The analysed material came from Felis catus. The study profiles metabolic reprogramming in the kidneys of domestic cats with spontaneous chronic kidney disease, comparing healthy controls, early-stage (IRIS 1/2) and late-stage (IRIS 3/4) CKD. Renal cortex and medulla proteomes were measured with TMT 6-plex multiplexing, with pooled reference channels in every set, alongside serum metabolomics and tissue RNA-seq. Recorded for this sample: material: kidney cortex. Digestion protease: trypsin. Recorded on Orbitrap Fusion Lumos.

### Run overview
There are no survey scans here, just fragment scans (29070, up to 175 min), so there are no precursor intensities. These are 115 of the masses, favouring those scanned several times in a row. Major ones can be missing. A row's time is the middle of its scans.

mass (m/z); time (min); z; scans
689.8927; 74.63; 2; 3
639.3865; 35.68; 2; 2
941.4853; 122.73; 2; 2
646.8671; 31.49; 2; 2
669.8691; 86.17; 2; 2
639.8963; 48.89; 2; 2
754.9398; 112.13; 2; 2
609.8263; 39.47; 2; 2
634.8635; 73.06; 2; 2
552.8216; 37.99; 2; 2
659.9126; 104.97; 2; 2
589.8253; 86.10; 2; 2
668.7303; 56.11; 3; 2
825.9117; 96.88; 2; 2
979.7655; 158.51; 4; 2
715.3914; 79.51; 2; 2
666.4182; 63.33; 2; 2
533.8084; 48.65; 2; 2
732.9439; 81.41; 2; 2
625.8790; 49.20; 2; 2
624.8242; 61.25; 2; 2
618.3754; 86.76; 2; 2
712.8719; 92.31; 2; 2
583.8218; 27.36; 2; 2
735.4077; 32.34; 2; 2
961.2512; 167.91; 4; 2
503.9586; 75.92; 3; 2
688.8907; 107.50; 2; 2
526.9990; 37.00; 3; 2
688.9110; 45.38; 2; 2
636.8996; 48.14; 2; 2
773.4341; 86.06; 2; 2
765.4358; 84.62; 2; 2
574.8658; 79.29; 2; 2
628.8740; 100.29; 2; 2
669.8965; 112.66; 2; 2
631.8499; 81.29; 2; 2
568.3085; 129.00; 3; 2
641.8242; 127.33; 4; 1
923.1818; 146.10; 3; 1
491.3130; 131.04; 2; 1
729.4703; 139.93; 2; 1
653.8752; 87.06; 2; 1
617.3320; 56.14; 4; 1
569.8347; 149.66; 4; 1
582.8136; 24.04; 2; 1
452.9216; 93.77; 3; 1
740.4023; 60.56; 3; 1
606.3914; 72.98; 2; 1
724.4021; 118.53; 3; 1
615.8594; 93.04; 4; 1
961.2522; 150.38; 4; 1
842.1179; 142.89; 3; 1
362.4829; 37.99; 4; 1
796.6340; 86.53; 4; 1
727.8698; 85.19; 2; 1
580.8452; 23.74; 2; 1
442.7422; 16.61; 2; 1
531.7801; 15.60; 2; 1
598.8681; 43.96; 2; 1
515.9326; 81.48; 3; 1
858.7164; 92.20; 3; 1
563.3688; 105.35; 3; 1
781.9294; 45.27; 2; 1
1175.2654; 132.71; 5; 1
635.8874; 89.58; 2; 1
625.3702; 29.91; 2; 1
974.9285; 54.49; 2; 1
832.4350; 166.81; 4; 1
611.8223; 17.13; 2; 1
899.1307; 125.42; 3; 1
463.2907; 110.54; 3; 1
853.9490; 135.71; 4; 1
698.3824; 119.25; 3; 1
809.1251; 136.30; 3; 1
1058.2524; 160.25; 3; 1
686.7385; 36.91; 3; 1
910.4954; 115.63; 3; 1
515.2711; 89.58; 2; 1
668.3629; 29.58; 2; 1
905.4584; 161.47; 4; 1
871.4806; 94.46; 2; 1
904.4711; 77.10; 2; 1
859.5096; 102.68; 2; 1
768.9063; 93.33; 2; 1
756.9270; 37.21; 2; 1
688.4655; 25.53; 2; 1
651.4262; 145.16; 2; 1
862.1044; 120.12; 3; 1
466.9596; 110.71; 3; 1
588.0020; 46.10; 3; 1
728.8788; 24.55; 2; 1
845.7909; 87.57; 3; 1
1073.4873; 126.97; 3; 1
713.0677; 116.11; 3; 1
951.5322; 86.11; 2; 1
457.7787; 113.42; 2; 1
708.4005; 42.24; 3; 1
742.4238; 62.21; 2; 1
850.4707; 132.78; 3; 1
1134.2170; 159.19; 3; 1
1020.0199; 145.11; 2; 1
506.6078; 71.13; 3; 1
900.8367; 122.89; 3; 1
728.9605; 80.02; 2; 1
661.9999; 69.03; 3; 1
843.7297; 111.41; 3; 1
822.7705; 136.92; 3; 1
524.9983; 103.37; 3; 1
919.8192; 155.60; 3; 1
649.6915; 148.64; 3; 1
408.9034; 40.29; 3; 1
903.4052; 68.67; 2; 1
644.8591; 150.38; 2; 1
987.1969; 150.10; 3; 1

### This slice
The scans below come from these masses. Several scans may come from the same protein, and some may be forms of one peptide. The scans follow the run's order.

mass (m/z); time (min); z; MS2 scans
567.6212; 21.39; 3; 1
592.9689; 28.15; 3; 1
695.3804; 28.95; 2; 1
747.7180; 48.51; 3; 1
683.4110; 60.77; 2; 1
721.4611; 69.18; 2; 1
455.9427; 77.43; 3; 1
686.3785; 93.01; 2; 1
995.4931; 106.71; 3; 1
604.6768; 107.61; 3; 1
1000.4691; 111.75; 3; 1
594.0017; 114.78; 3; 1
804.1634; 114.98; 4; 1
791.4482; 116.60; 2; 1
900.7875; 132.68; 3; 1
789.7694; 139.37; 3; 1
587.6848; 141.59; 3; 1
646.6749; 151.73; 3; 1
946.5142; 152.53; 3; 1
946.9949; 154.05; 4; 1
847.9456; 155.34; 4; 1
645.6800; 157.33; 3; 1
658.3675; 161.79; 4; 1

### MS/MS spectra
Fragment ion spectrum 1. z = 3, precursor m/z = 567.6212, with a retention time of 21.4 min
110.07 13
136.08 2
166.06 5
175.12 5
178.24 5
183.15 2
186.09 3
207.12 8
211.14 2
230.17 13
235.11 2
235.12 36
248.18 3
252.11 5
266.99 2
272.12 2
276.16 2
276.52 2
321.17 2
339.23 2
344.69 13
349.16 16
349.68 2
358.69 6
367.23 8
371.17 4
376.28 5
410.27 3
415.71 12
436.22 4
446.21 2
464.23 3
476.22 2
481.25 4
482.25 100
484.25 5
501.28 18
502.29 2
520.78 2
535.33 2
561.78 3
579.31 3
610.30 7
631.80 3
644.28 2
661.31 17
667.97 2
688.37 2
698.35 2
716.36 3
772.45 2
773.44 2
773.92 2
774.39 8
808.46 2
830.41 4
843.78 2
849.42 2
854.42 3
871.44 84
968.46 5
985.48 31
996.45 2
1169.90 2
Labelled peaks:
m/z 175.12: y1 +R
m/z 276.16: y2 +T
m/z 501.28: y5 +PGA
m/z 661.31: y6 +C[Carbamidomethyl]
m/z 774.39: y7 +L
m/z 871.44: y8 +P
m/z 436.22: y8^2+
m/z 985.48: y9 +N
m/z 561.78: y10^2+ +H
m/z 610.30: y11^2+ +P
m/z 367.23: b1 +[TMT6plex]-H
m/z 482.25: b2 +D
m/z 579.31: b3 +P
m/z 716.36: b4 +H
m/z 358.69: b4^2+
m/z 830.41: b5 +N
m/z 415.71: b5^2+
m/z 464.23: b6^2+ +P
m/z 520.78: b7^2+ +L
m/z 484.25: y5-NH3
m/z 644.28: y6-NH3
m/z 854.42: y8-NH3
m/z 968.46: y9-NH3
m/z 698.35: b4-H2O
m/z 349.68: b4-H2O^2+
m/z 339.23: a1
m/z 688.37: a4
m/z 183.15: internal PL-CO
m/z 207.12: internal PH-CO
m/z 211.14: internal PL
m/z 235.12: internal PH
m/z 252.11: internal HN
m/z 349.16: internal PHN
m/z 371.17: internal PLC[Carbamidomethyl]
m/z 446.21: internal PHNP
m/z 110.07: Imm-H
m/z 230.17: cleaved tag
ID: [TMT6plex]-HDPHNPLC[Carbamidomethyl]PGATR
P(correct): 0.99
From: UDP-glucose--hexose-1-phosphate uridylyltransferase (GALT, A0ABI7XJB3)

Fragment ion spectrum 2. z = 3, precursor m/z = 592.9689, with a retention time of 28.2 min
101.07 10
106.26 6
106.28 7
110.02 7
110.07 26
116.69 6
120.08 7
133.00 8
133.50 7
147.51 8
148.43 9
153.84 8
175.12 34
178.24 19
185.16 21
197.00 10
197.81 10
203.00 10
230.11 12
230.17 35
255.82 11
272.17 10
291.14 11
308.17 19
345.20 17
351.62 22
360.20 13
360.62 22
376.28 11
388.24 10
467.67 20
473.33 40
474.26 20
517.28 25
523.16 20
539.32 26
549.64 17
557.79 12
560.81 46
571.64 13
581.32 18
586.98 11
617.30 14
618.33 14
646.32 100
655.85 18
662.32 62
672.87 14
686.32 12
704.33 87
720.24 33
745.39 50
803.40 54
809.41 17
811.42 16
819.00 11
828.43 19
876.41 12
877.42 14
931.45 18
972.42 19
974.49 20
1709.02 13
Labelled peaks:
m/z 175.12: y1 +R
m/z 360.20: y3 +GQ
m/z 617.30: y5 +QE
m/z 704.33: y6 +S
m/z 803.40: y7 +V
m/z 931.45: y8 +Q
m/z 388.24: b2 +[TMT6plex]-SA
m/z 517.28: b3 +E
m/z 646.32: b4 +E
m/z 745.39: b5 +V
m/z 974.49: b7 +TQ
m/z 686.32: y6-H2O
m/z 828.43: b6-H2O
m/z 618.33: a4
m/z 101.07: Imm-Q
m/z 230.17: cleaved tag
ID: [TMT6plex]-SAEEVTQVSQEGQR
P(correct): 0.99
From: enoyl-CoA hydratase (HADHA, A0ABI7XMS2)

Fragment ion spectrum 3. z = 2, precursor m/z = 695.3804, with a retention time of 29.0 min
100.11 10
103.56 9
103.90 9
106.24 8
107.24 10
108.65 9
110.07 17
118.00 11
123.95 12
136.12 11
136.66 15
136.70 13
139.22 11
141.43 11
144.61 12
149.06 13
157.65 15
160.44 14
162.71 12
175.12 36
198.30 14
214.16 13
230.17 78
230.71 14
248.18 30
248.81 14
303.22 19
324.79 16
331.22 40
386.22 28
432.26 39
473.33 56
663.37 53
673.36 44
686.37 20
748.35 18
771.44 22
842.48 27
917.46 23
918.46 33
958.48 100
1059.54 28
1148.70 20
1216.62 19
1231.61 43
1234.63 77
Labelled peaks:
m/z 175.12: y1 +R
m/z 748.35: y8
m/z 958.48: y10 +PI
m/z 1059.54: y11 +T
m/z 331.22: b1 +[TMT6plex]-T
m/z 432.26: b2 +T
m/z 771.44: b5 +PIE
m/z 842.48: b6 +A
m/z 303.22: a1
m/z 686.37: precursor-H2O^2+
m/z 230.17: cleaved tag
ID: [TMT6plex]-TTPIEAASSGAR
P(correct): 0.90
From: SH3 domain-containing protein (HCLS1, A0ABI7YSE6)

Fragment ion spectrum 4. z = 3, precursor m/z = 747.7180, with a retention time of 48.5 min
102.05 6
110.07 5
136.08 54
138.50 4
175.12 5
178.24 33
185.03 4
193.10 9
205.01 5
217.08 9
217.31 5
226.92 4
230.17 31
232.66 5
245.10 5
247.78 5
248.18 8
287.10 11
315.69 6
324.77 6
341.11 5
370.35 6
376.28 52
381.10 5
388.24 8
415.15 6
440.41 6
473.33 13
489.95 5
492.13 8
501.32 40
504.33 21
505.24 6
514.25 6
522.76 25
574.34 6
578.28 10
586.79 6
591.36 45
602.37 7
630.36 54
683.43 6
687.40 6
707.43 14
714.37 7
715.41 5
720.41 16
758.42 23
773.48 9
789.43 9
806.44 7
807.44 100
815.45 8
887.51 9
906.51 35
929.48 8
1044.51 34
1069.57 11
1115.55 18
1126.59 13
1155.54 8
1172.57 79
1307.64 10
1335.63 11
Labelled peaks:
m/z 376.28: y1 +K[TMT6plex]
m/z 504.33: y2 +Q
m/z 591.36: y3 +S
m/z 720.41: y4 +E
m/z 807.44: y5 +S
m/z 906.51: y6 +V
m/z 1069.57: y7 +Y
m/z 1126.59: y8 +G
m/z 388.24: b2 +[TMT6plex]-TG
m/z 501.32: b3 +I
m/z 630.36: b4 +E
m/z 758.42: b5 +Q
m/z 815.45: b6 +G
m/z 929.48: b7 +N
m/z 1044.51: b8 +D
m/z 1115.55: b9 +A
m/z 1172.57: b10 +G
m/z 1335.63: b11 +Y
m/z 574.34: y3-NH3
m/z 789.43: y5-H2O
m/z 1155.54: b10-NH3
m/z 473.33: a3
m/z 602.37: a4
m/z 1307.64: a11
m/z 217.08: internal SE
m/z 287.10: internal GND
m/z 415.15: internal QGND
m/z 102.05: Imm-E
m/z 136.08: Imm-Y
m/z 230.17: cleaved tag
ID: [TMT6plex]-TGIEQGNDAGYVSESQK[TMT6plex]
P(correct): 0.99
From: enoyl-CoA hydratase (HADHA, A0ABI7XMS2)

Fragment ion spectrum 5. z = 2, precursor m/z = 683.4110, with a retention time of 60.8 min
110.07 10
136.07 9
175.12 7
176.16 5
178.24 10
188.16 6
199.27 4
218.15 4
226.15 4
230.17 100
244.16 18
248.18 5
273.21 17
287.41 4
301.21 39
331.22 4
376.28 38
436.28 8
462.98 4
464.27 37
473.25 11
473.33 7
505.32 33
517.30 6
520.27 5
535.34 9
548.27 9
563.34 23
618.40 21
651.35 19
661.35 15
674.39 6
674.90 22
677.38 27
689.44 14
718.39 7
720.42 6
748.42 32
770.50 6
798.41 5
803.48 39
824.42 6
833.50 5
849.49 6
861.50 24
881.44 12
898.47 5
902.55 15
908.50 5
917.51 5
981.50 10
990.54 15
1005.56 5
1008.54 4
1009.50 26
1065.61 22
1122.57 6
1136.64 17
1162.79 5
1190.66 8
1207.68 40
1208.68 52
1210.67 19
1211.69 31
Labelled peaks:
m/z 376.28: y1 +K[TMT6plex]
m/z 505.32: y2 +E
m/z 618.40: y3 +I
m/z 689.44: y4 +A
m/z 902.55: y7 +AAA
m/z 464.27: b2 +[TMT6plex]-SF
m/z 677.38: b5 +AAA
m/z 748.42: b6 +A
m/z 861.50: b7 +I
m/z 990.54: b8 +E
m/z 517.30: b3-H2O
m/z 436.28: a2
m/z 720.42: a6
m/z 833.50: a7
m/z 674.90: precursor-NH3^2+
m/z 230.17: cleaved tag
ID: [TMT6plex]-SFAAAAIEK[TMT6plex]
P(correct): 0.95
From: isoleucine--tRNA ligase (IARS2, A0ABI7W322)

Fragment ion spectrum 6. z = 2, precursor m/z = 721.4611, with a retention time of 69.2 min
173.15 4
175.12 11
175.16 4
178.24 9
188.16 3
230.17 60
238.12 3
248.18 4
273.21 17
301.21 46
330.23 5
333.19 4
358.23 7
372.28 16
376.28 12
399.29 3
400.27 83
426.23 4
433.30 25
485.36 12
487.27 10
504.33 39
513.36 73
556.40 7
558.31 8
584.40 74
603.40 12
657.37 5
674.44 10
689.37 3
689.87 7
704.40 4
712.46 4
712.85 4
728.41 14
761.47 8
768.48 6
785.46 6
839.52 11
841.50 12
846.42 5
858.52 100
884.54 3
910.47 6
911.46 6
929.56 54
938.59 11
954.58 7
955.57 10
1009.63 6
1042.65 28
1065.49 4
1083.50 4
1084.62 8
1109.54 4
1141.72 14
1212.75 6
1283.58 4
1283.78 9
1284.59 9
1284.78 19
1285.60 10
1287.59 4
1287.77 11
Labelled peaks:
m/z 376.28: y1 +K[TMT6plex]
m/z 433.30: y2 +G
m/z 504.33: y3 +A
m/z 603.40: y4 +V
m/z 674.44: y5 +A
m/z 761.47: y6 +S
m/z 858.52: y7 +P
m/z 929.56: y8 +A
m/z 1042.65: y9 +I
m/z 1141.72: y10 +V
m/z 301.21: b1 +[TMT6plex]-A
m/z 400.27: b2 +V
m/z 513.36: b3 +I
m/z 584.40: b4 +A
m/z 768.48: b6 +PS
m/z 839.52: b7 +A
m/z 938.59: b8 +V
m/z 1009.63: b9 +A
m/z 841.50: y7-NH3
m/z 273.21: a1
m/z 372.28: a2
m/z 485.36: a3
m/z 556.40: a4
m/z 712.46: precursor-H2O^2+
m/z 426.23: internal PSAVA
m/z 230.17: cleaved tag
ID: [TMT6plex]-AVIAPSAVAGK[TMT6plex]
P(correct): 0.99
From: NADH dehydrogenase [ubiquinone] 1 beta subcomplex subunit 11, mitochondrial (NDUFB11, A0ABI7W8B5)

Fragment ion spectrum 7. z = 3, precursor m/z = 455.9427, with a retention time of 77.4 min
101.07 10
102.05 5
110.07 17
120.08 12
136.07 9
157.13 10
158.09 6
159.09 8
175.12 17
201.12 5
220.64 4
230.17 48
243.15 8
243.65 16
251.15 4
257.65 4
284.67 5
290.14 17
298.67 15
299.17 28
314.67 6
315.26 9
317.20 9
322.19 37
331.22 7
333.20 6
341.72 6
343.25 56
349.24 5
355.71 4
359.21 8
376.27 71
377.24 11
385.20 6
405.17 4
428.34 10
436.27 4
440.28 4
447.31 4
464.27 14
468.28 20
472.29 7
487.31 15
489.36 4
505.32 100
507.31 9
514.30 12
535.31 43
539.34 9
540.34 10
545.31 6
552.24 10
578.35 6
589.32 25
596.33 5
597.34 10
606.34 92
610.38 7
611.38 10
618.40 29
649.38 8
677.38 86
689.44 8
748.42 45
Same neutral mass as scan 5, at another charge, but 17 min later. Shared peaks include that scan's b2, b5, b6, y1, y2, y3 and y4.
Labelled peaks:
m/z 376.27: y1 +K[TMT6plex]
m/z 505.32: y2 +E
m/z 618.40: y3 +I
m/z 689.44: y4 +A
m/z 317.20: b1 +[TMT6plex]-S
m/z 464.27: b2 +F
m/z 535.31: b3 +A
m/z 606.34: b4 +A
m/z 677.38: b5 +A
m/z 748.42: b6 +A
m/z 487.31: y2-H2O
m/z 436.27: a2
m/z 507.31: a3
m/z 578.35: a4
m/z 649.38: a5
m/z 102.05: Imm-E
m/z 120.08: Imm-F
m/z 230.17: cleaved tag
ID: [TMT6plex]-SFAAAAIEK[TMT6plex]
P(correct): 0.99
From: isoleucine--tRNA ligase (IARS2, A0ABI7W322)

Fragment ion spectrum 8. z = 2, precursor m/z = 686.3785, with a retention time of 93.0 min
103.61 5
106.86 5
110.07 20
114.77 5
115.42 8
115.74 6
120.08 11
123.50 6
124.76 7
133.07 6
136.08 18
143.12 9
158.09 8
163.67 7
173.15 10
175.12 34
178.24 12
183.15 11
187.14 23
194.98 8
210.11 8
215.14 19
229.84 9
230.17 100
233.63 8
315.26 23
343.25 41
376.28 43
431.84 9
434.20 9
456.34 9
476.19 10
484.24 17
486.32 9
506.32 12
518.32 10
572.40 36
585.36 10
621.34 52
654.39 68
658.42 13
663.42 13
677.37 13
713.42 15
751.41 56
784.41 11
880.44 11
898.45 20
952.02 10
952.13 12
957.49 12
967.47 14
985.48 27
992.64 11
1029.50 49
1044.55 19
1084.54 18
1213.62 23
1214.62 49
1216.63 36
Labelled peaks:
m/z 175.12: y1 +R
m/z 751.41: y6
m/z 1029.50: y8 +YD
m/z 343.25: b1 +[TMT6plex]-I
m/z 506.32: b2 +Y
m/z 621.34: b3 +D
m/z 784.41: b4 +Y
m/z 898.45: b5 +N
m/z 985.48: b6 +S
m/z 1084.54: b7 +V
m/z 158.09: y1-NH3
m/z 880.44: b5-H2O
m/z 967.47: b6-H2O
m/z 315.26: a1
m/z 957.49: a6
m/z 677.37: precursor-H2O^2+
m/z 136.08: Imm-Y
m/z 230.17: cleaved tag
ID: [TMT6plex]-IYDYNSVIR
P(correct): 0.99
From: Sorting nexin (SNX9, A0ABI7XMS9)

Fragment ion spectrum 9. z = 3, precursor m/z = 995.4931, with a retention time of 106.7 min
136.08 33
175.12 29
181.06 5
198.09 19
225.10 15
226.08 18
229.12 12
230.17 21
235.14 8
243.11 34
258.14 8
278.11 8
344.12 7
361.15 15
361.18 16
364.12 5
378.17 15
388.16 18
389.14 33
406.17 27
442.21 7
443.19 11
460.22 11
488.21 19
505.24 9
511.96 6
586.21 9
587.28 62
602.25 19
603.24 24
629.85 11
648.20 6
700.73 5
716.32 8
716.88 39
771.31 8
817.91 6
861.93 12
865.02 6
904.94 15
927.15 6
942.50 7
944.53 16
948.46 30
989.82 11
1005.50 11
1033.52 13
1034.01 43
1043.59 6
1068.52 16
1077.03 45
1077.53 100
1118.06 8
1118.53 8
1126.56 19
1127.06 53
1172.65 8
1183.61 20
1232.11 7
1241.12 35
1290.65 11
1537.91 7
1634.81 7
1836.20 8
Labelled peaks:
m/z 175.12: y1 +R
m/z 361.18: y3 +AD
m/z 587.28: y5 +PE
m/z 944.53: y6 +K[TMT6plex]
m/z 1043.59: y7 +V
m/z 629.85: y9^2+ +SQ
m/z 716.88: y11^2+ +SS
m/z 1634.81: y13 +SD
m/z 817.91: y13^2+
m/z 904.94: y15^2+ +SS
m/z 948.46: y16^2+ +S
m/z 1033.52: y18^2+ +GL
m/z 1077.03: y19^2+ +S
m/z 1126.56: y20^2+ +V
m/z 243.11: b2 +QN
m/z 406.17: b3 +Y
m/z 505.24: b4 +V
m/z 1068.52: y19-NH3^2+
m/z 1118.06: y20-NH3^2+
m/z 1232.11: y22-NH3^2+
m/z 225.10: b2-H2O
m/z 226.08: b2-NH3
m/z 388.16: b3-H2O
m/z 389.14: b3-NH3
m/z 488.21: b4-NH3
m/z 602.25: b5-H2O
m/z 603.24: b5-NH3
m/z 716.32: b6-NH3
m/z 989.82: precursor-NH3^3+
m/z 229.12: internal DL
m/z 258.14: internal SGL
m/z 278.11: internal NY
m/z 378.17: internal YVD
m/z 136.08: Imm-Y
m/z 230.17: cleaved tag
m/z 1077.53: y19^2+ isotope
ID: QNYVDLVSGLSSSSDSSSQVK[TMT6plex]PEADR
P(correct): 0.99
From: Enoyl-CoA delta isomerase 2 (ECI2, A0ABI8A1W1)

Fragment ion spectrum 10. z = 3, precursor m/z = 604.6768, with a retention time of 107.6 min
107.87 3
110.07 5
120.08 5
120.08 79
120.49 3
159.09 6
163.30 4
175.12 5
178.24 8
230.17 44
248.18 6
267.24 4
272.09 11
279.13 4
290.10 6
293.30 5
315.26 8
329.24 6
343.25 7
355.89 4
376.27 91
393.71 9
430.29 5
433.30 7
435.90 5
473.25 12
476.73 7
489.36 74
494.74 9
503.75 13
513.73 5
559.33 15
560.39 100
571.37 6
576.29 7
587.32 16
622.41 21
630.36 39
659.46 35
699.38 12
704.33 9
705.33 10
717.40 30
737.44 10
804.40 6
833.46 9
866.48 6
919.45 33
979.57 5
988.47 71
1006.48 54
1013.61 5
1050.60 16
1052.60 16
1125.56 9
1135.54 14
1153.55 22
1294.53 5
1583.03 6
Labelled peaks:
m/z 376.27: y1 +K[TMT6plex]
m/z 489.36: y2 +I
m/z 560.39: y3 +A
m/z 659.46: y4 +V
m/z 329.24: b1 +[TMT6plex]-V
m/z 430.29: b2 +T
m/z 559.33: b3 +E
m/z 630.36: b4 +A
m/z 717.40: b5 +S
m/z 919.45: b7 +SD
m/z 1006.48: b8 +S
m/z 1153.55: b9 +F
m/z 699.38: b5-H2O
m/z 988.47: b8-H2O
m/z 1135.54: b9-H2O
m/z 1125.56: a9
m/z 272.09: internal SSD-H2O
m/z 290.10: internal SSD
m/z 120.08: Imm-F
m/z 230.17: cleaved tag
ID: [TMT6plex]-VTEASSDSFVAIK[TMT6plex]
P(correct): 0.99
From: UBX domain-containing protein 4 (UBXN4, A0ABI7ZAM2)

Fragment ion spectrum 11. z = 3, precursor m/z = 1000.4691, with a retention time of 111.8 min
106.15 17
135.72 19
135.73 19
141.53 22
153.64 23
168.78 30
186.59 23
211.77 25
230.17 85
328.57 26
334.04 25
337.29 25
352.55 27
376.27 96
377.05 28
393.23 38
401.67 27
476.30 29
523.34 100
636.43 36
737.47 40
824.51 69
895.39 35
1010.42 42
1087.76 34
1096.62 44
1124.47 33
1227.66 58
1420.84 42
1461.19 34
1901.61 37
Labelled peaks:
m/z 376.27: y1 +K[TMT6plex]
m/z 523.34: y2 +F
m/z 636.43: y3 +L
m/z 737.47: y4 +T
m/z 824.51: y5 +S
m/z 1096.62: y8 +GSQ
m/z 1227.66: y9 +M
m/z 393.23: b1 +[TMT6plex]-Y
m/z 895.39: b6
m/z 1010.42: b7 +D
m/z 1124.47: b9 +GG
m/z 230.17: cleaved tag
ID: [TMT6plex]-YSQGDDDGGSSSGGSSVMGSQSTLFK[TMT6plex]
P(correct): 0.90
From: SUN domain-containing protein (SUN2, A0ABI7YQ98)

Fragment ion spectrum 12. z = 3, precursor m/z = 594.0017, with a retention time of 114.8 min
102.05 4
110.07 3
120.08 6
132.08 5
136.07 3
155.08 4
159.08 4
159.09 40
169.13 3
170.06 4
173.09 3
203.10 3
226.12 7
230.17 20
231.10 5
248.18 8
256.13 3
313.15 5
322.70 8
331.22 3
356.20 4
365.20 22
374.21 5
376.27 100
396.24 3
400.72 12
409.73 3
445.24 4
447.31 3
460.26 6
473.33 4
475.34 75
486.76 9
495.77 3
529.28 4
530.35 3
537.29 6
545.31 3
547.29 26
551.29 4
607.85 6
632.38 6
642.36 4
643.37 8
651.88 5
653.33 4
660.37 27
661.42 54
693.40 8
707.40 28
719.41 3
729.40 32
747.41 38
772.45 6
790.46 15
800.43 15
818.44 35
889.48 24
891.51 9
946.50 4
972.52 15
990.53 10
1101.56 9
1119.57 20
Labelled peaks:
m/z 376.27: y1 +K[TMT6plex]
m/z 475.34: y2 +V
m/z 661.42: y3 +W
m/z 790.46: y4 +E
m/z 891.51: y5 +T
m/z 331.22: b1 +[TMT6plex]-T
m/z 460.26: b2 +E
m/z 547.29: b3 +S
m/z 660.37: b4 +I
m/z 747.41: b5 +S
m/z 818.44: b6 +A
m/z 889.48: b7 +A
m/z 990.53: b8 +T
m/z 1119.57: b9 +E
m/z 322.70: y3-NH3^2+
m/z 772.45: y4-H2O
m/z 529.28: b3-H2O
m/z 642.36: b4-H2O
m/z 729.40: b5-H2O
m/z 800.43: b6-H2O
m/z 972.52: b8-H2O
m/z 1101.56: b9-H2O
m/z 632.38: a4
m/z 719.41: a5
m/z 155.08: internal AT-H2O
m/z 159.08: internal SA
m/z 173.09: internal AT
m/z 203.10: internal TE-CO
m/z 231.10: internal TE
m/z 102.05: Imm-E
m/z 159.09: Imm-W
m/z 230.17: cleaved tag
ID: [TMT6plex]-TESISAATEWVK[TMT6plex]
P(correct): 0.99
From: Retinol dehydrogenase 16 (RDH16, A0ABI7Y505)

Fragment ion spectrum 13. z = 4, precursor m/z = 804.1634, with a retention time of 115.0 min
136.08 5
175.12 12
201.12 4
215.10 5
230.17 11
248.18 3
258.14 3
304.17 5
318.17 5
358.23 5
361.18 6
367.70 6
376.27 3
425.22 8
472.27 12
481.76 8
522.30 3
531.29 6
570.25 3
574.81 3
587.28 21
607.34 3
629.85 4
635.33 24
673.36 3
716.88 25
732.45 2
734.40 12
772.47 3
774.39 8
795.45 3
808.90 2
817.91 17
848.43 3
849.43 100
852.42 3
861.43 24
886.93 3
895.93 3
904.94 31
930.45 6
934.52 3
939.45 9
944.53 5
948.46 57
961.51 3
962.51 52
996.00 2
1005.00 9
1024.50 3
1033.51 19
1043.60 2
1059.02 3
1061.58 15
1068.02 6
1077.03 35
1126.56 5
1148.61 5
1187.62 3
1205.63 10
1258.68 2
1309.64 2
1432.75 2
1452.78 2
Compared with scan 9, the neutral mass is about 229.17 Da heavier. Recurring here: that scan's y9^2+, y11^2+, y13^2+, y15^2+, y16^2+, y18^2+, y19^2+ and y20^2+. Moved by the same mass: that scan's b2 to 472.27, b3 to 635.33, b4 to 734.40.
Labelled peaks:
m/z 175.12: y1 +R
m/z 361.18: y3 +AD
m/z 587.28: y5 +PE
m/z 944.53: y6 +K[TMT6plex]
m/z 1043.60: y7 +V
m/z 522.30: y7^2+
m/z 629.85: y9^2+ +SQ
m/z 673.36: y10^2+ +S
m/z 1432.75: y11 +S
m/z 716.88: y11^2+
m/z 774.39: y12^2+ +D
m/z 817.91: y13^2+ +S
m/z 861.43: y14^2+ +S
m/z 904.94: y15^2+ +S
m/z 948.46: y16^2+ +S
m/z 1005.00: y17^2+ +L
m/z 1033.51: y18^2+ +G
m/z 1077.03: y19^2+ +S
m/z 1126.56: y20^2+ +V
m/z 358.23: b1 +[TMT6plex]-Q
m/z 472.27: b2 +N
m/z 635.33: b3 +Y
m/z 734.40: b4 +V
m/z 849.43: b5 +D
m/z 962.51: b6 +L
m/z 1061.58: b7 +V
m/z 1148.61: b8 +S
m/z 1205.63: b9 +G
m/z 570.25: y5-NH3
m/z 808.90: y13-H2O^2+
m/z 852.42: y14-H2O^2+
m/z 895.93: y15-H2O^2+
m/z 939.45: y16-H2O^2+
m/z 996.00: y17-H2O^2+
m/z 1024.50: y18-H2O^2+
m/z 1068.02: y19-H2O^2+
m/z 1187.62: b9-H2O
m/z 607.34: a3
m/z 934.52: a6
m/z 201.12: internal LS
m/z 215.10: internal VD
m/z 258.14: internal SGL
m/z 136.08: Imm-Y
m/z 230.17: cleaved tag
ID: [TMT6plex]-QNYVDLVSGLSSSSDSSSQVK[TMT6plex]PEADR
P(correct): 0.99
From: Enoyl-CoA delta isomerase 2 (ECI2, A0ABI8A1W1)

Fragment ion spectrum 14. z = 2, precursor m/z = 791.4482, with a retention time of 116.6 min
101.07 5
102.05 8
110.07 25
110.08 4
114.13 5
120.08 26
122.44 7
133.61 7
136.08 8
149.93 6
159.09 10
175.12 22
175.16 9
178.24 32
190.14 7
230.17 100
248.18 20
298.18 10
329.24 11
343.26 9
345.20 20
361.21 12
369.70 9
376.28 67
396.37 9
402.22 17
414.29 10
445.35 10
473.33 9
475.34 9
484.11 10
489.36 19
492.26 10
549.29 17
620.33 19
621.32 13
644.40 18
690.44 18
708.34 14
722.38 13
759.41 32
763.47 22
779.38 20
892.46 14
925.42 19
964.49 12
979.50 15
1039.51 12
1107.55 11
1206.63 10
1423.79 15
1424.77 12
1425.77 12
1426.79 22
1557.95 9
Labelled peaks:
m/z 376.28: y1 +K[TMT6plex]
m/z 475.34: y2 +V
m/z 690.44: y4 +SQ
m/z 345.20: b1 +[TMT6plex]-D
m/z 492.26: b2 +F
m/z 708.34: b4 +ES
m/z 779.38: b5 +A
m/z 892.46: b6 +L
m/z 979.50: b7 +S
m/z 1107.55: b8 +Q
m/z 1206.63: b9 +V
m/z 101.07: Imm-Q
m/z 102.05: Imm-E
m/z 120.08: Imm-F
m/z 230.17: cleaved tag
ID: [TMT6plex]-DFESALSQVK[TMT6plex]
P(correct): 0.99
From: Enoyl-CoA delta isomerase 2 (ECI2, A0ABI8A1W1)

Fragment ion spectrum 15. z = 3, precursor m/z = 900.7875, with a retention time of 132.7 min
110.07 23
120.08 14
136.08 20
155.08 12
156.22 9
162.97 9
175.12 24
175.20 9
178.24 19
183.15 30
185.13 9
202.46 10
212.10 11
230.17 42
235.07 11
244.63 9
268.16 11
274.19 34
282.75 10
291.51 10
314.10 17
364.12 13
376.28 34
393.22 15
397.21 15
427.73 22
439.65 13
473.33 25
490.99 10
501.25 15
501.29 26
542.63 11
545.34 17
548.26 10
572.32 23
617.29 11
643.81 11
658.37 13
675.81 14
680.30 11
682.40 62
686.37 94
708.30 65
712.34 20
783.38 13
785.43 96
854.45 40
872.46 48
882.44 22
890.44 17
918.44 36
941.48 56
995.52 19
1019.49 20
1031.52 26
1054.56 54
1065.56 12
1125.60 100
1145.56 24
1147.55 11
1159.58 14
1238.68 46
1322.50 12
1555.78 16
Labelled peaks:
m/z 175.12: y1 +R
m/z 274.19: y2 +V
m/z 712.34: y6
m/z 783.38: y7 +A
m/z 882.44: y8 +V
m/z 995.52: y9 +L
m/z 548.26: b3 +[TMT6plex]-GC[Carbamidomethyl]T
m/z 708.30: b4 +C[Carbamidomethyl]
m/z 918.44: b6 +PI
m/z 1031.52: b7 +L
m/z 1145.56: b8 +N
m/z 1147.55: b19-NH3^2+
m/z 680.30: a4
m/z 890.44: a6
m/z 268.16: internal PGL
m/z 397.21: internal PGLE
m/z 110.07: Imm-H
m/z 136.08: Imm-Y
m/z 230.17: cleaved tag
ID: [TMT6plex]-GC[Carbamidomethyl]TC[Carbamidomethyl]PILNPGLEYLVAGHEDVR isolated at M+1
P(correct): 0.99
From: Netrin 4 (NTN4, A0ABI7ZYD2)

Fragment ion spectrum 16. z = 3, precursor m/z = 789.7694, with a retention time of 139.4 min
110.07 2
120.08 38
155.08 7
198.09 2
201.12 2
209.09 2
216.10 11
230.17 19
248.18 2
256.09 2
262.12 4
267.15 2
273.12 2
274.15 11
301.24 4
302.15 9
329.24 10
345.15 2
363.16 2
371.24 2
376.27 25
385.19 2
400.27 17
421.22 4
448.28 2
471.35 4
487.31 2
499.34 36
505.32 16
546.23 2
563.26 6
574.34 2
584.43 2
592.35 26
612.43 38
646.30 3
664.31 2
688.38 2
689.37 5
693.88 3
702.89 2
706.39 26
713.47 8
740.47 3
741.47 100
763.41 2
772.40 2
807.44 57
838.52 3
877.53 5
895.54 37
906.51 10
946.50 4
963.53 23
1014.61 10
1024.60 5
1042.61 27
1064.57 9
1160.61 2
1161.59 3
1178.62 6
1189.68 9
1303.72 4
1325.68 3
Labelled peaks:
m/z 376.27: y1 +K[TMT6plex]
m/z 505.32: y2 +E
m/z 592.35: y3 +S
m/z 706.39: y4 +N
m/z 807.44: y5 +T
m/z 906.51: y6 +V
m/z 963.53: y7 +G
m/z 1064.57: y8 +T
m/z 1178.62: y9 +N
m/z 1325.68: y10 +F
m/z 329.24: b1 +[TMT6plex]-V
m/z 400.27: b2 +A
m/z 499.34: b3 +V
m/z 612.43: b4 +I
m/z 741.47: b5 +E
m/z 838.52: b6 +P
m/z 895.54: b7 +G
m/z 1042.61: b8 +F
m/z 1189.68: b9 +F
m/z 1303.72: b10 +N
m/z 487.31: y2-H2O
m/z 574.34: y3-H2O
m/z 688.38: y4-H2O
m/z 689.37: y4-NH3
m/z 946.50: y7-NH3
m/z 1160.61: y9-H2O
m/z 1161.59: y9-NH3
m/z 877.53: b7-H2O
m/z 1024.60: b8-H2O
m/z 301.24: a1
m/z 471.35: a3
m/z 584.43: a4
m/z 713.47: a5
m/z 1014.61: a8
m/z 155.08: internal PG
m/z 198.09: internal NT-H2O
m/z 201.12: internal VT
m/z 216.10: internal NT
m/z 262.12: internal FN
m/z 273.12: internal NTG
m/z 302.15: internal PGF
m/z 345.15: internal FNT-H2O
m/z 363.16: internal FNT
m/z 563.26: internal PGFFN
m/z 664.31: internal PGFFNT
m/z 120.08: Imm-F
m/z 230.17: cleaved tag
ID: [TMT6plex]-VAVIEPGFFNTGVTNSEK[TMT6plex]
P(correct): 0.99
From: Retinol dehydrogenase 16 (RDH16, A0ABI7Y505)

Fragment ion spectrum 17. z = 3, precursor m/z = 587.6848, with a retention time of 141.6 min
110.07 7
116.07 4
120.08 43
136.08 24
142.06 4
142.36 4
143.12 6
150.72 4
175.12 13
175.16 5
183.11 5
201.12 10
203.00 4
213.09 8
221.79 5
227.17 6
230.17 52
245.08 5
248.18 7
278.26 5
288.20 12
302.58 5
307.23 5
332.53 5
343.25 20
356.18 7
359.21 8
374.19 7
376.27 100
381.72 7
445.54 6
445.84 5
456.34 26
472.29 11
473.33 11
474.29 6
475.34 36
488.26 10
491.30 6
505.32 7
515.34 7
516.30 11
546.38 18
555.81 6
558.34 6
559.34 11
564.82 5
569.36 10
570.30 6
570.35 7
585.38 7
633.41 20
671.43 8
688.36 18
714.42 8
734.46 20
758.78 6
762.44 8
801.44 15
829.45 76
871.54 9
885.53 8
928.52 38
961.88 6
Labelled peaks:
m/z 376.27: y1 +K[TMT6plex]
m/z 475.34: y2 +V
m/z 546.38: y3 +A
m/z 633.41: y4 +S
m/z 734.46: y5 +T
m/z 359.21: b1 +[TMT6plex]-E
m/z 472.29: b2 +I
m/z 585.38: b3 +L
m/z 714.42: b4 +E
m/z 829.45: b5 +D
m/z 928.52: b6 +V
m/z 183.11: internal VT-H2O
m/z 201.12: internal VT
m/z 227.17: internal IL
m/z 245.08: internal ED
m/z 230.17: cleaved tag
ID: [TMT6plex]-EILEDVVTSAVK[TMT6plex]
P(correct): 0.99
From: SEC7 domain-containing protein (ARFGEF2, A0ABI7ZQU6)

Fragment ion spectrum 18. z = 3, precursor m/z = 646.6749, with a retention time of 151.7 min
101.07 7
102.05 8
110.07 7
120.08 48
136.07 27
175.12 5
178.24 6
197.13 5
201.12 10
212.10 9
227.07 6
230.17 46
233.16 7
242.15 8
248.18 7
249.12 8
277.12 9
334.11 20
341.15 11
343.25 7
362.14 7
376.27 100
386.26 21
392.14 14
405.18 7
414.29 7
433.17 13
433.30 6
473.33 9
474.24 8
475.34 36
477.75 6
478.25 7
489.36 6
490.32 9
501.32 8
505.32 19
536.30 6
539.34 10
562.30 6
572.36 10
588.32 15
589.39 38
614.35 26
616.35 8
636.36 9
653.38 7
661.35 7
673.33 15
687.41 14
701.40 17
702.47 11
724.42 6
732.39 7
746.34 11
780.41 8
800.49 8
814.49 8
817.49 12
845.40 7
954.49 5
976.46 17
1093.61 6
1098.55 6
Labelled peaks:
m/z 376.27: y1 +K[TMT6plex]
m/z 475.34: y2 +V
m/z 589.39: y3 +N
m/z 702.47: y4 +L
m/z 817.49: y5 +D
m/z 1093.61: y7 +FE
m/z 334.11: b3 +ADM[Oxidation]
m/z 433.17: b4 +V
m/z 746.34: b7 +IEA
m/z 845.40: b8 +V
m/z 572.36: y3-NH3
m/z 405.18: a4
m/z 362.14: internal DM[Oxidation]V
m/z 392.14: internal FED
m/z 102.05: Imm-E
m/z 120.08: Imm-F
m/z 230.17: cleaved tag
ID: ADM[Oxidation]VIEAVFEDLNVK[TMT6plex]
P(correct): 0.99
From: enoyl-CoA hydratase (HADHA, A0ABI7XMS2)

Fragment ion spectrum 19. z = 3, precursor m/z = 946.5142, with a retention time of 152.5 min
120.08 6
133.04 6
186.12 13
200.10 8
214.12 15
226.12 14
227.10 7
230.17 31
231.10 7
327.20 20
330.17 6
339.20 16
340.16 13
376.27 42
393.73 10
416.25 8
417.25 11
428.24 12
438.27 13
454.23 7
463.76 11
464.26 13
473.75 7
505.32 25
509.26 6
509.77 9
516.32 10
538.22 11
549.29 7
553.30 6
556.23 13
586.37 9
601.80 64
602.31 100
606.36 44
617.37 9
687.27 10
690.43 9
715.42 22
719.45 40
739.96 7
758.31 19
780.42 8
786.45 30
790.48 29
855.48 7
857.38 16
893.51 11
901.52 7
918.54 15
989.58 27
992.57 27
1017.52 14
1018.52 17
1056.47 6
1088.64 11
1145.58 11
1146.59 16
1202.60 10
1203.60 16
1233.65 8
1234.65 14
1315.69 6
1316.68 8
Labelled peaks:
m/z 376.27: y1 +K[TMT6plex]
m/z 505.32: y2 +E
m/z 606.36: y3 +T
m/z 719.45: y4 +L
m/z 790.48: y5 +A
m/z 918.54: y6 +Q
m/z 989.58: y7 +A
m/z 1088.64: y8 +V
m/z 214.12: b2 +NV
m/z 327.20: b3 +L
m/z 780.42: b7
m/z 893.51: b8 +L
m/z 992.57: b9 +V
m/z 901.52: y6-NH3
m/z 186.12: a2
m/z 339.20: internal PQL
m/z 340.16: internal PGGGA
m/z 438.27: internal PQLV
m/z 454.23: internal LDPQ
m/z 230.17: cleaved tag
ID: NVLLDPQLVPGGGASEMAVAQALTEK[TMT6plex]
P(correct): 0.99
From: T-complex protein 1 subunit gamma (CCT3, A0ABI7XF76)

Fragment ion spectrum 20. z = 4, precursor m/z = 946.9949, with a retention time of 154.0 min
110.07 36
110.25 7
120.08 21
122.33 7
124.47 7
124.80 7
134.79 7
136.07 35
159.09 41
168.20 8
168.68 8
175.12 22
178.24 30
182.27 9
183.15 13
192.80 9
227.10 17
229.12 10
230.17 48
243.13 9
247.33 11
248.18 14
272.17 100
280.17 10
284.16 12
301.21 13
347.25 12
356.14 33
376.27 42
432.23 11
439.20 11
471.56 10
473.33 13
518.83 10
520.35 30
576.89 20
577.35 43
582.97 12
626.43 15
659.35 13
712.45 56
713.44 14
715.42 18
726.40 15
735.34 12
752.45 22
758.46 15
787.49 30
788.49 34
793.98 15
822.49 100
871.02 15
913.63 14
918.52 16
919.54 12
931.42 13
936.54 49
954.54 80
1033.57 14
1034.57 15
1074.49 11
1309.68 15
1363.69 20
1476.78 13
Labelled peaks:
m/z 175.12: y1 +R
m/z 272.17: y2 +P
m/z 931.42: y8
m/z 520.35: b5^2+
m/z 576.89: b6^2+ +I
m/z 626.43: b7^2+ +V
m/z 712.45: b9^2+ +GD
m/z 793.98: b10^2+ +Y
m/z 822.49: b11^2+ +G
m/z 871.02: b12^2+ +P
m/z 936.54: b13^2+ +M
m/z 120.08: Imm-F
m/z 136.07: Imm-Y
m/z 159.09: Imm-W
m/z 230.17: cleaved tag
ID: [TMT6plex]-EK[TMT6plex]IPIIVGDYGPMWVYPTSTFDC[Carbamidomethyl]VVADPR isolated at M+1
P(correct): 0.90
From: Sorting nexin (SNX9, A0ABI7XMS9)

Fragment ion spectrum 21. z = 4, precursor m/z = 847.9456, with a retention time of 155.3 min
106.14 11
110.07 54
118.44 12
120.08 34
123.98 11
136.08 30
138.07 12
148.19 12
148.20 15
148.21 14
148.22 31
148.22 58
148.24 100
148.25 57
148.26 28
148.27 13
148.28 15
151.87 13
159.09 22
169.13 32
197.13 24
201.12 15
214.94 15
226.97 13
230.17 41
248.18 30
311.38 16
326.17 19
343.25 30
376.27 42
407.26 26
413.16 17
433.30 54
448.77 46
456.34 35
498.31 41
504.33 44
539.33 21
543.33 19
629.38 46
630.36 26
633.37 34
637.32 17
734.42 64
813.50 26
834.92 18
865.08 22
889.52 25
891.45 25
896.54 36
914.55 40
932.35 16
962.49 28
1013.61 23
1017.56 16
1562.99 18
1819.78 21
Labelled peaks:
m/z 376.27: y1 +K[TMT6plex]
m/z 433.30: y2 +G
m/z 504.33: y3 +A
m/z 633.37: y4 +E
m/z 734.42: y5 +T
m/z 629.38: b4
m/z 813.50: b6 +LA
m/z 914.55: b7 +T
m/z 1013.61: b8 +V
m/z 896.54: b7-H2O
m/z 120.08: Imm-F
m/z 136.08: Imm-Y
m/z 230.17: cleaved tag
ID: [TMT6plex]-ALQSLATVFSSSGYQGETDLNAAITEAGK[TMT6plex] isolated at M+1
P(correct): 0.50
Next best: [TMT6plex]-ALQSLATVFSSSGYQGETDLN[Deamidated]AAITEAGK[TMT6plex] - 0.35; [TMT6plex]-ALQSLATVFSSSGYQ[Deamidated]GETDLNAAITEAGK[TMT6plex] - 0.05
A deamidated peptide is hard to tell from a heavier isotope of the unmodified one.
From: Sorting nexin (SNX9, A0ABI7XMS9)

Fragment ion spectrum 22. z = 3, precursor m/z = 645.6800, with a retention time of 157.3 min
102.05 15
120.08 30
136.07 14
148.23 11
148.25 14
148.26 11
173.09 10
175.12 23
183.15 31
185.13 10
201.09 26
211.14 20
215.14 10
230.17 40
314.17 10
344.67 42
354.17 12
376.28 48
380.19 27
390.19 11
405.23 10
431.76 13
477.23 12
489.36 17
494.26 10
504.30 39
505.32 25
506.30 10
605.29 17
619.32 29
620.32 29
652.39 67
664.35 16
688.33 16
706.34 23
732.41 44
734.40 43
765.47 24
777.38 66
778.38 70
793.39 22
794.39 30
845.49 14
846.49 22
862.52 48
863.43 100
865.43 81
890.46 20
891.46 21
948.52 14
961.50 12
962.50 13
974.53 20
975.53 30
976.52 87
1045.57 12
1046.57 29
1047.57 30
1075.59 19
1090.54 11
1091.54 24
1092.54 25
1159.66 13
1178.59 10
Labelled peaks:
m/z 175.12: y1 +R
m/z 405.23: y3 +MV
m/z 504.30: y4 +V
m/z 619.32: y5 +D
m/z 732.41: y6 +L
m/z 845.49: y7 +I
m/z 974.53: y8 +E
m/z 1045.57: y9 +A
m/z 477.23: b2 +[TMT6plex]-SC[Carbamidomethyl]
m/z 605.29: b3 +Q
m/z 706.34: b4 +T
m/z 777.38: b5 +A
m/z 890.46: b6 +L
m/z 961.50: b7 +A
m/z 1090.54: b8 +E
m/z 688.33: b4-H2O
m/z 314.17: internal LAE
m/z 102.05: Imm-E
m/z 230.17: cleaved tag
m/z 891.46: b6 isotope
m/z 962.50: b7 isotope
ID: [TMT6plex]-SC[Carbamidomethyl]QTALAEILDVMVR
P(correct): 0.99
From: isoleucine--tRNA ligase (IARS2, A0ABI7W322)

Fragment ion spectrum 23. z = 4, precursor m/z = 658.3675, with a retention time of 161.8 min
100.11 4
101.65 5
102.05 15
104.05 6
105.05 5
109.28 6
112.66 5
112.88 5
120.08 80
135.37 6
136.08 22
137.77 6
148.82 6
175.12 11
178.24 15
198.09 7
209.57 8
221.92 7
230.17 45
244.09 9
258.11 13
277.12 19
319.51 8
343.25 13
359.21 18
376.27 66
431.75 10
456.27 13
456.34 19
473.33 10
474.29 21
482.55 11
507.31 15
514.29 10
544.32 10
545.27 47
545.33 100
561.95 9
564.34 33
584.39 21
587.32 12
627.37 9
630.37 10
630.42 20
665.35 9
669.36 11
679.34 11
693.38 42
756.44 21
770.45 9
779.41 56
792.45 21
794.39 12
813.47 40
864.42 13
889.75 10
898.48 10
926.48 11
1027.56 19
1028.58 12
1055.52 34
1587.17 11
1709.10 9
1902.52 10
Labelled peaks:
m/z 376.27: y1 +K[TMT6plex]
m/z 507.31: y2 +M
m/z 564.34: y3 +G
m/z 693.38: y4 +E
m/z 792.45: y5 +V
m/z 343.25: b1 +[TMT6plex]-I
m/z 456.34: b2 +I
m/z 584.39: b3 +Q
m/z 756.44: b5 +GD
m/z 813.47: b6 +G
m/z 1027.56: b8 +VD
m/z 102.05: Imm-E
m/z 104.05: Imm-M
m/z 230.17: cleaved tag
ID: [TMT6plex]-IIQGDGVDINTLQEIVEGMK[TMT6plex]
P(correct): 0.99
From: Nicotinamide phosphoribosyltransferase (NAMPT, A0ABI7XB65)

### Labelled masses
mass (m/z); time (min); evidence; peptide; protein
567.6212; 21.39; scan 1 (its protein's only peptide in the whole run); [TMT6plex]-HDPHNPLC[Carbamidomethyl]PGATR; GALT (rests on one peptide)
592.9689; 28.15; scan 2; [TMT6plex]-SAEEVTQVSQEGQR; HADHA
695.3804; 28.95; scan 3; [TMT6plex]-TTPIEAASSGAR; HCLS1
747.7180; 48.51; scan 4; [TMT6plex]-TGIEQGNDAGYVSESQK[TMT6plex]; HADHA
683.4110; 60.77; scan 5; [TMT6plex]-SFAAAAIEK[TMT6plex]; IARS2
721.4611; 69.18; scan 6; [TMT6plex]-AVIAPSAVAGK[TMT6plex]; NDUFB11
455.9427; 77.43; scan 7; [TMT6plex]-SFAAAAIEK[TMT6plex]; IARS2
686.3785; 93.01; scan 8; [TMT6plex]-IYDYNSVIR; SNX9
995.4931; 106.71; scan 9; QNYVDLVSGLSSSSDSSSQVK[TMT6plex]PEADR; ECI2
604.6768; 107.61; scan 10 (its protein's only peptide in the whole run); [TMT6plex]-VTEASSDSFVAIK[TMT6plex]; UBXN4 (rests on one peptide)
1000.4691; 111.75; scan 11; [TMT6plex]-YSQGDDDGGSSSGGSSVMGSQSTLFK[TMT6plex]; SUN2
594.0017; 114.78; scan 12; [TMT6plex]-TESISAATEWVK[TMT6plex]; RDH16
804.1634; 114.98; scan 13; [TMT6plex]-QNYVDLVSGLSSSSDSSSQVK[TMT6plex]PEADR; ECI2
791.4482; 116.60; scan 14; [TMT6plex]-DFESALSQVK[TMT6plex]; ECI2
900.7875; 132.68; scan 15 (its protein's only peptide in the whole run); [TMT6plex]-GC[Carbamidomethyl]TC[Carbamidomethyl]PILNPGLEYLVAGHEDVR isolated at M+1; NTN4 (rests on one peptide)
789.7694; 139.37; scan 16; [TMT6plex]-VAVIEPGFFNTGVTNSEK[TMT6plex]; RDH16
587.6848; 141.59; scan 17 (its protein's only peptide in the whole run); [TMT6plex]-EILEDVVTSAVK[TMT6plex]; ARFGEF2 (rests on one peptide)
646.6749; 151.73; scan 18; ADM[Oxidation]VIEAVFEDLNVK[TMT6plex]; HADHA
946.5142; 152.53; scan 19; NVLLDPQLVPGGGASEMAVAQALTEK[TMT6plex]; CCT3
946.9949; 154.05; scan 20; [TMT6plex]-EK[TMT6plex]IPIIVGDYGPMWVYPTSTFDC[Carbamidomethyl]VVADPR isolated at M+1; SNX9
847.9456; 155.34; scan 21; [TMT6plex]-ALQSLATVFSSSGYQGETDLNAAITEAGK[TMT6plex] isolated at M+1 (uncertain); SNX9
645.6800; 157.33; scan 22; [TMT6plex]-SC[Carbamidomethyl]QTALAEILDVMVR; IARS2
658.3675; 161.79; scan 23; [TMT6plex]-IIQGDGVDINTLQEIVEGMK[TMT6plex]; NAMPT

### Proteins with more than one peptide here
- Scans 2, 4 and 18: 3 peptides of enoyl-CoA hydratase (HADHA, A0ABI7XMS2). These scans cover residues 112-125, 310-326 and 441-455 of its 791 residues.
- Scans 5, 7 and 22: 2 peptides of isoleucine--tRNA ligase (IARS2, A0ABI7W322). These scans cover residues 186-194 and 845-859 of its 1040 residues.
- Scans 8, 20 and 21: 3 peptides of Sorting nexin (SNX9, A0ABI7XMS9). These scans cover residues 276-304, 487-515 and 606-614 of its 662 residues.
- Scans 9, 13 and 14: 2 peptides of Enoyl-CoA delta isomerase 2 (ECI2, A0ABI8A1W1). These scans cover residues 38-47 and 104-129 of its 389 residues.
- Scans 12 and 16: 2 peptides of Retinol dehydrogenase 16 (RDH16, A0ABI7Y505). These scans cover residues 161-172 and 275-292 of its 391 residues.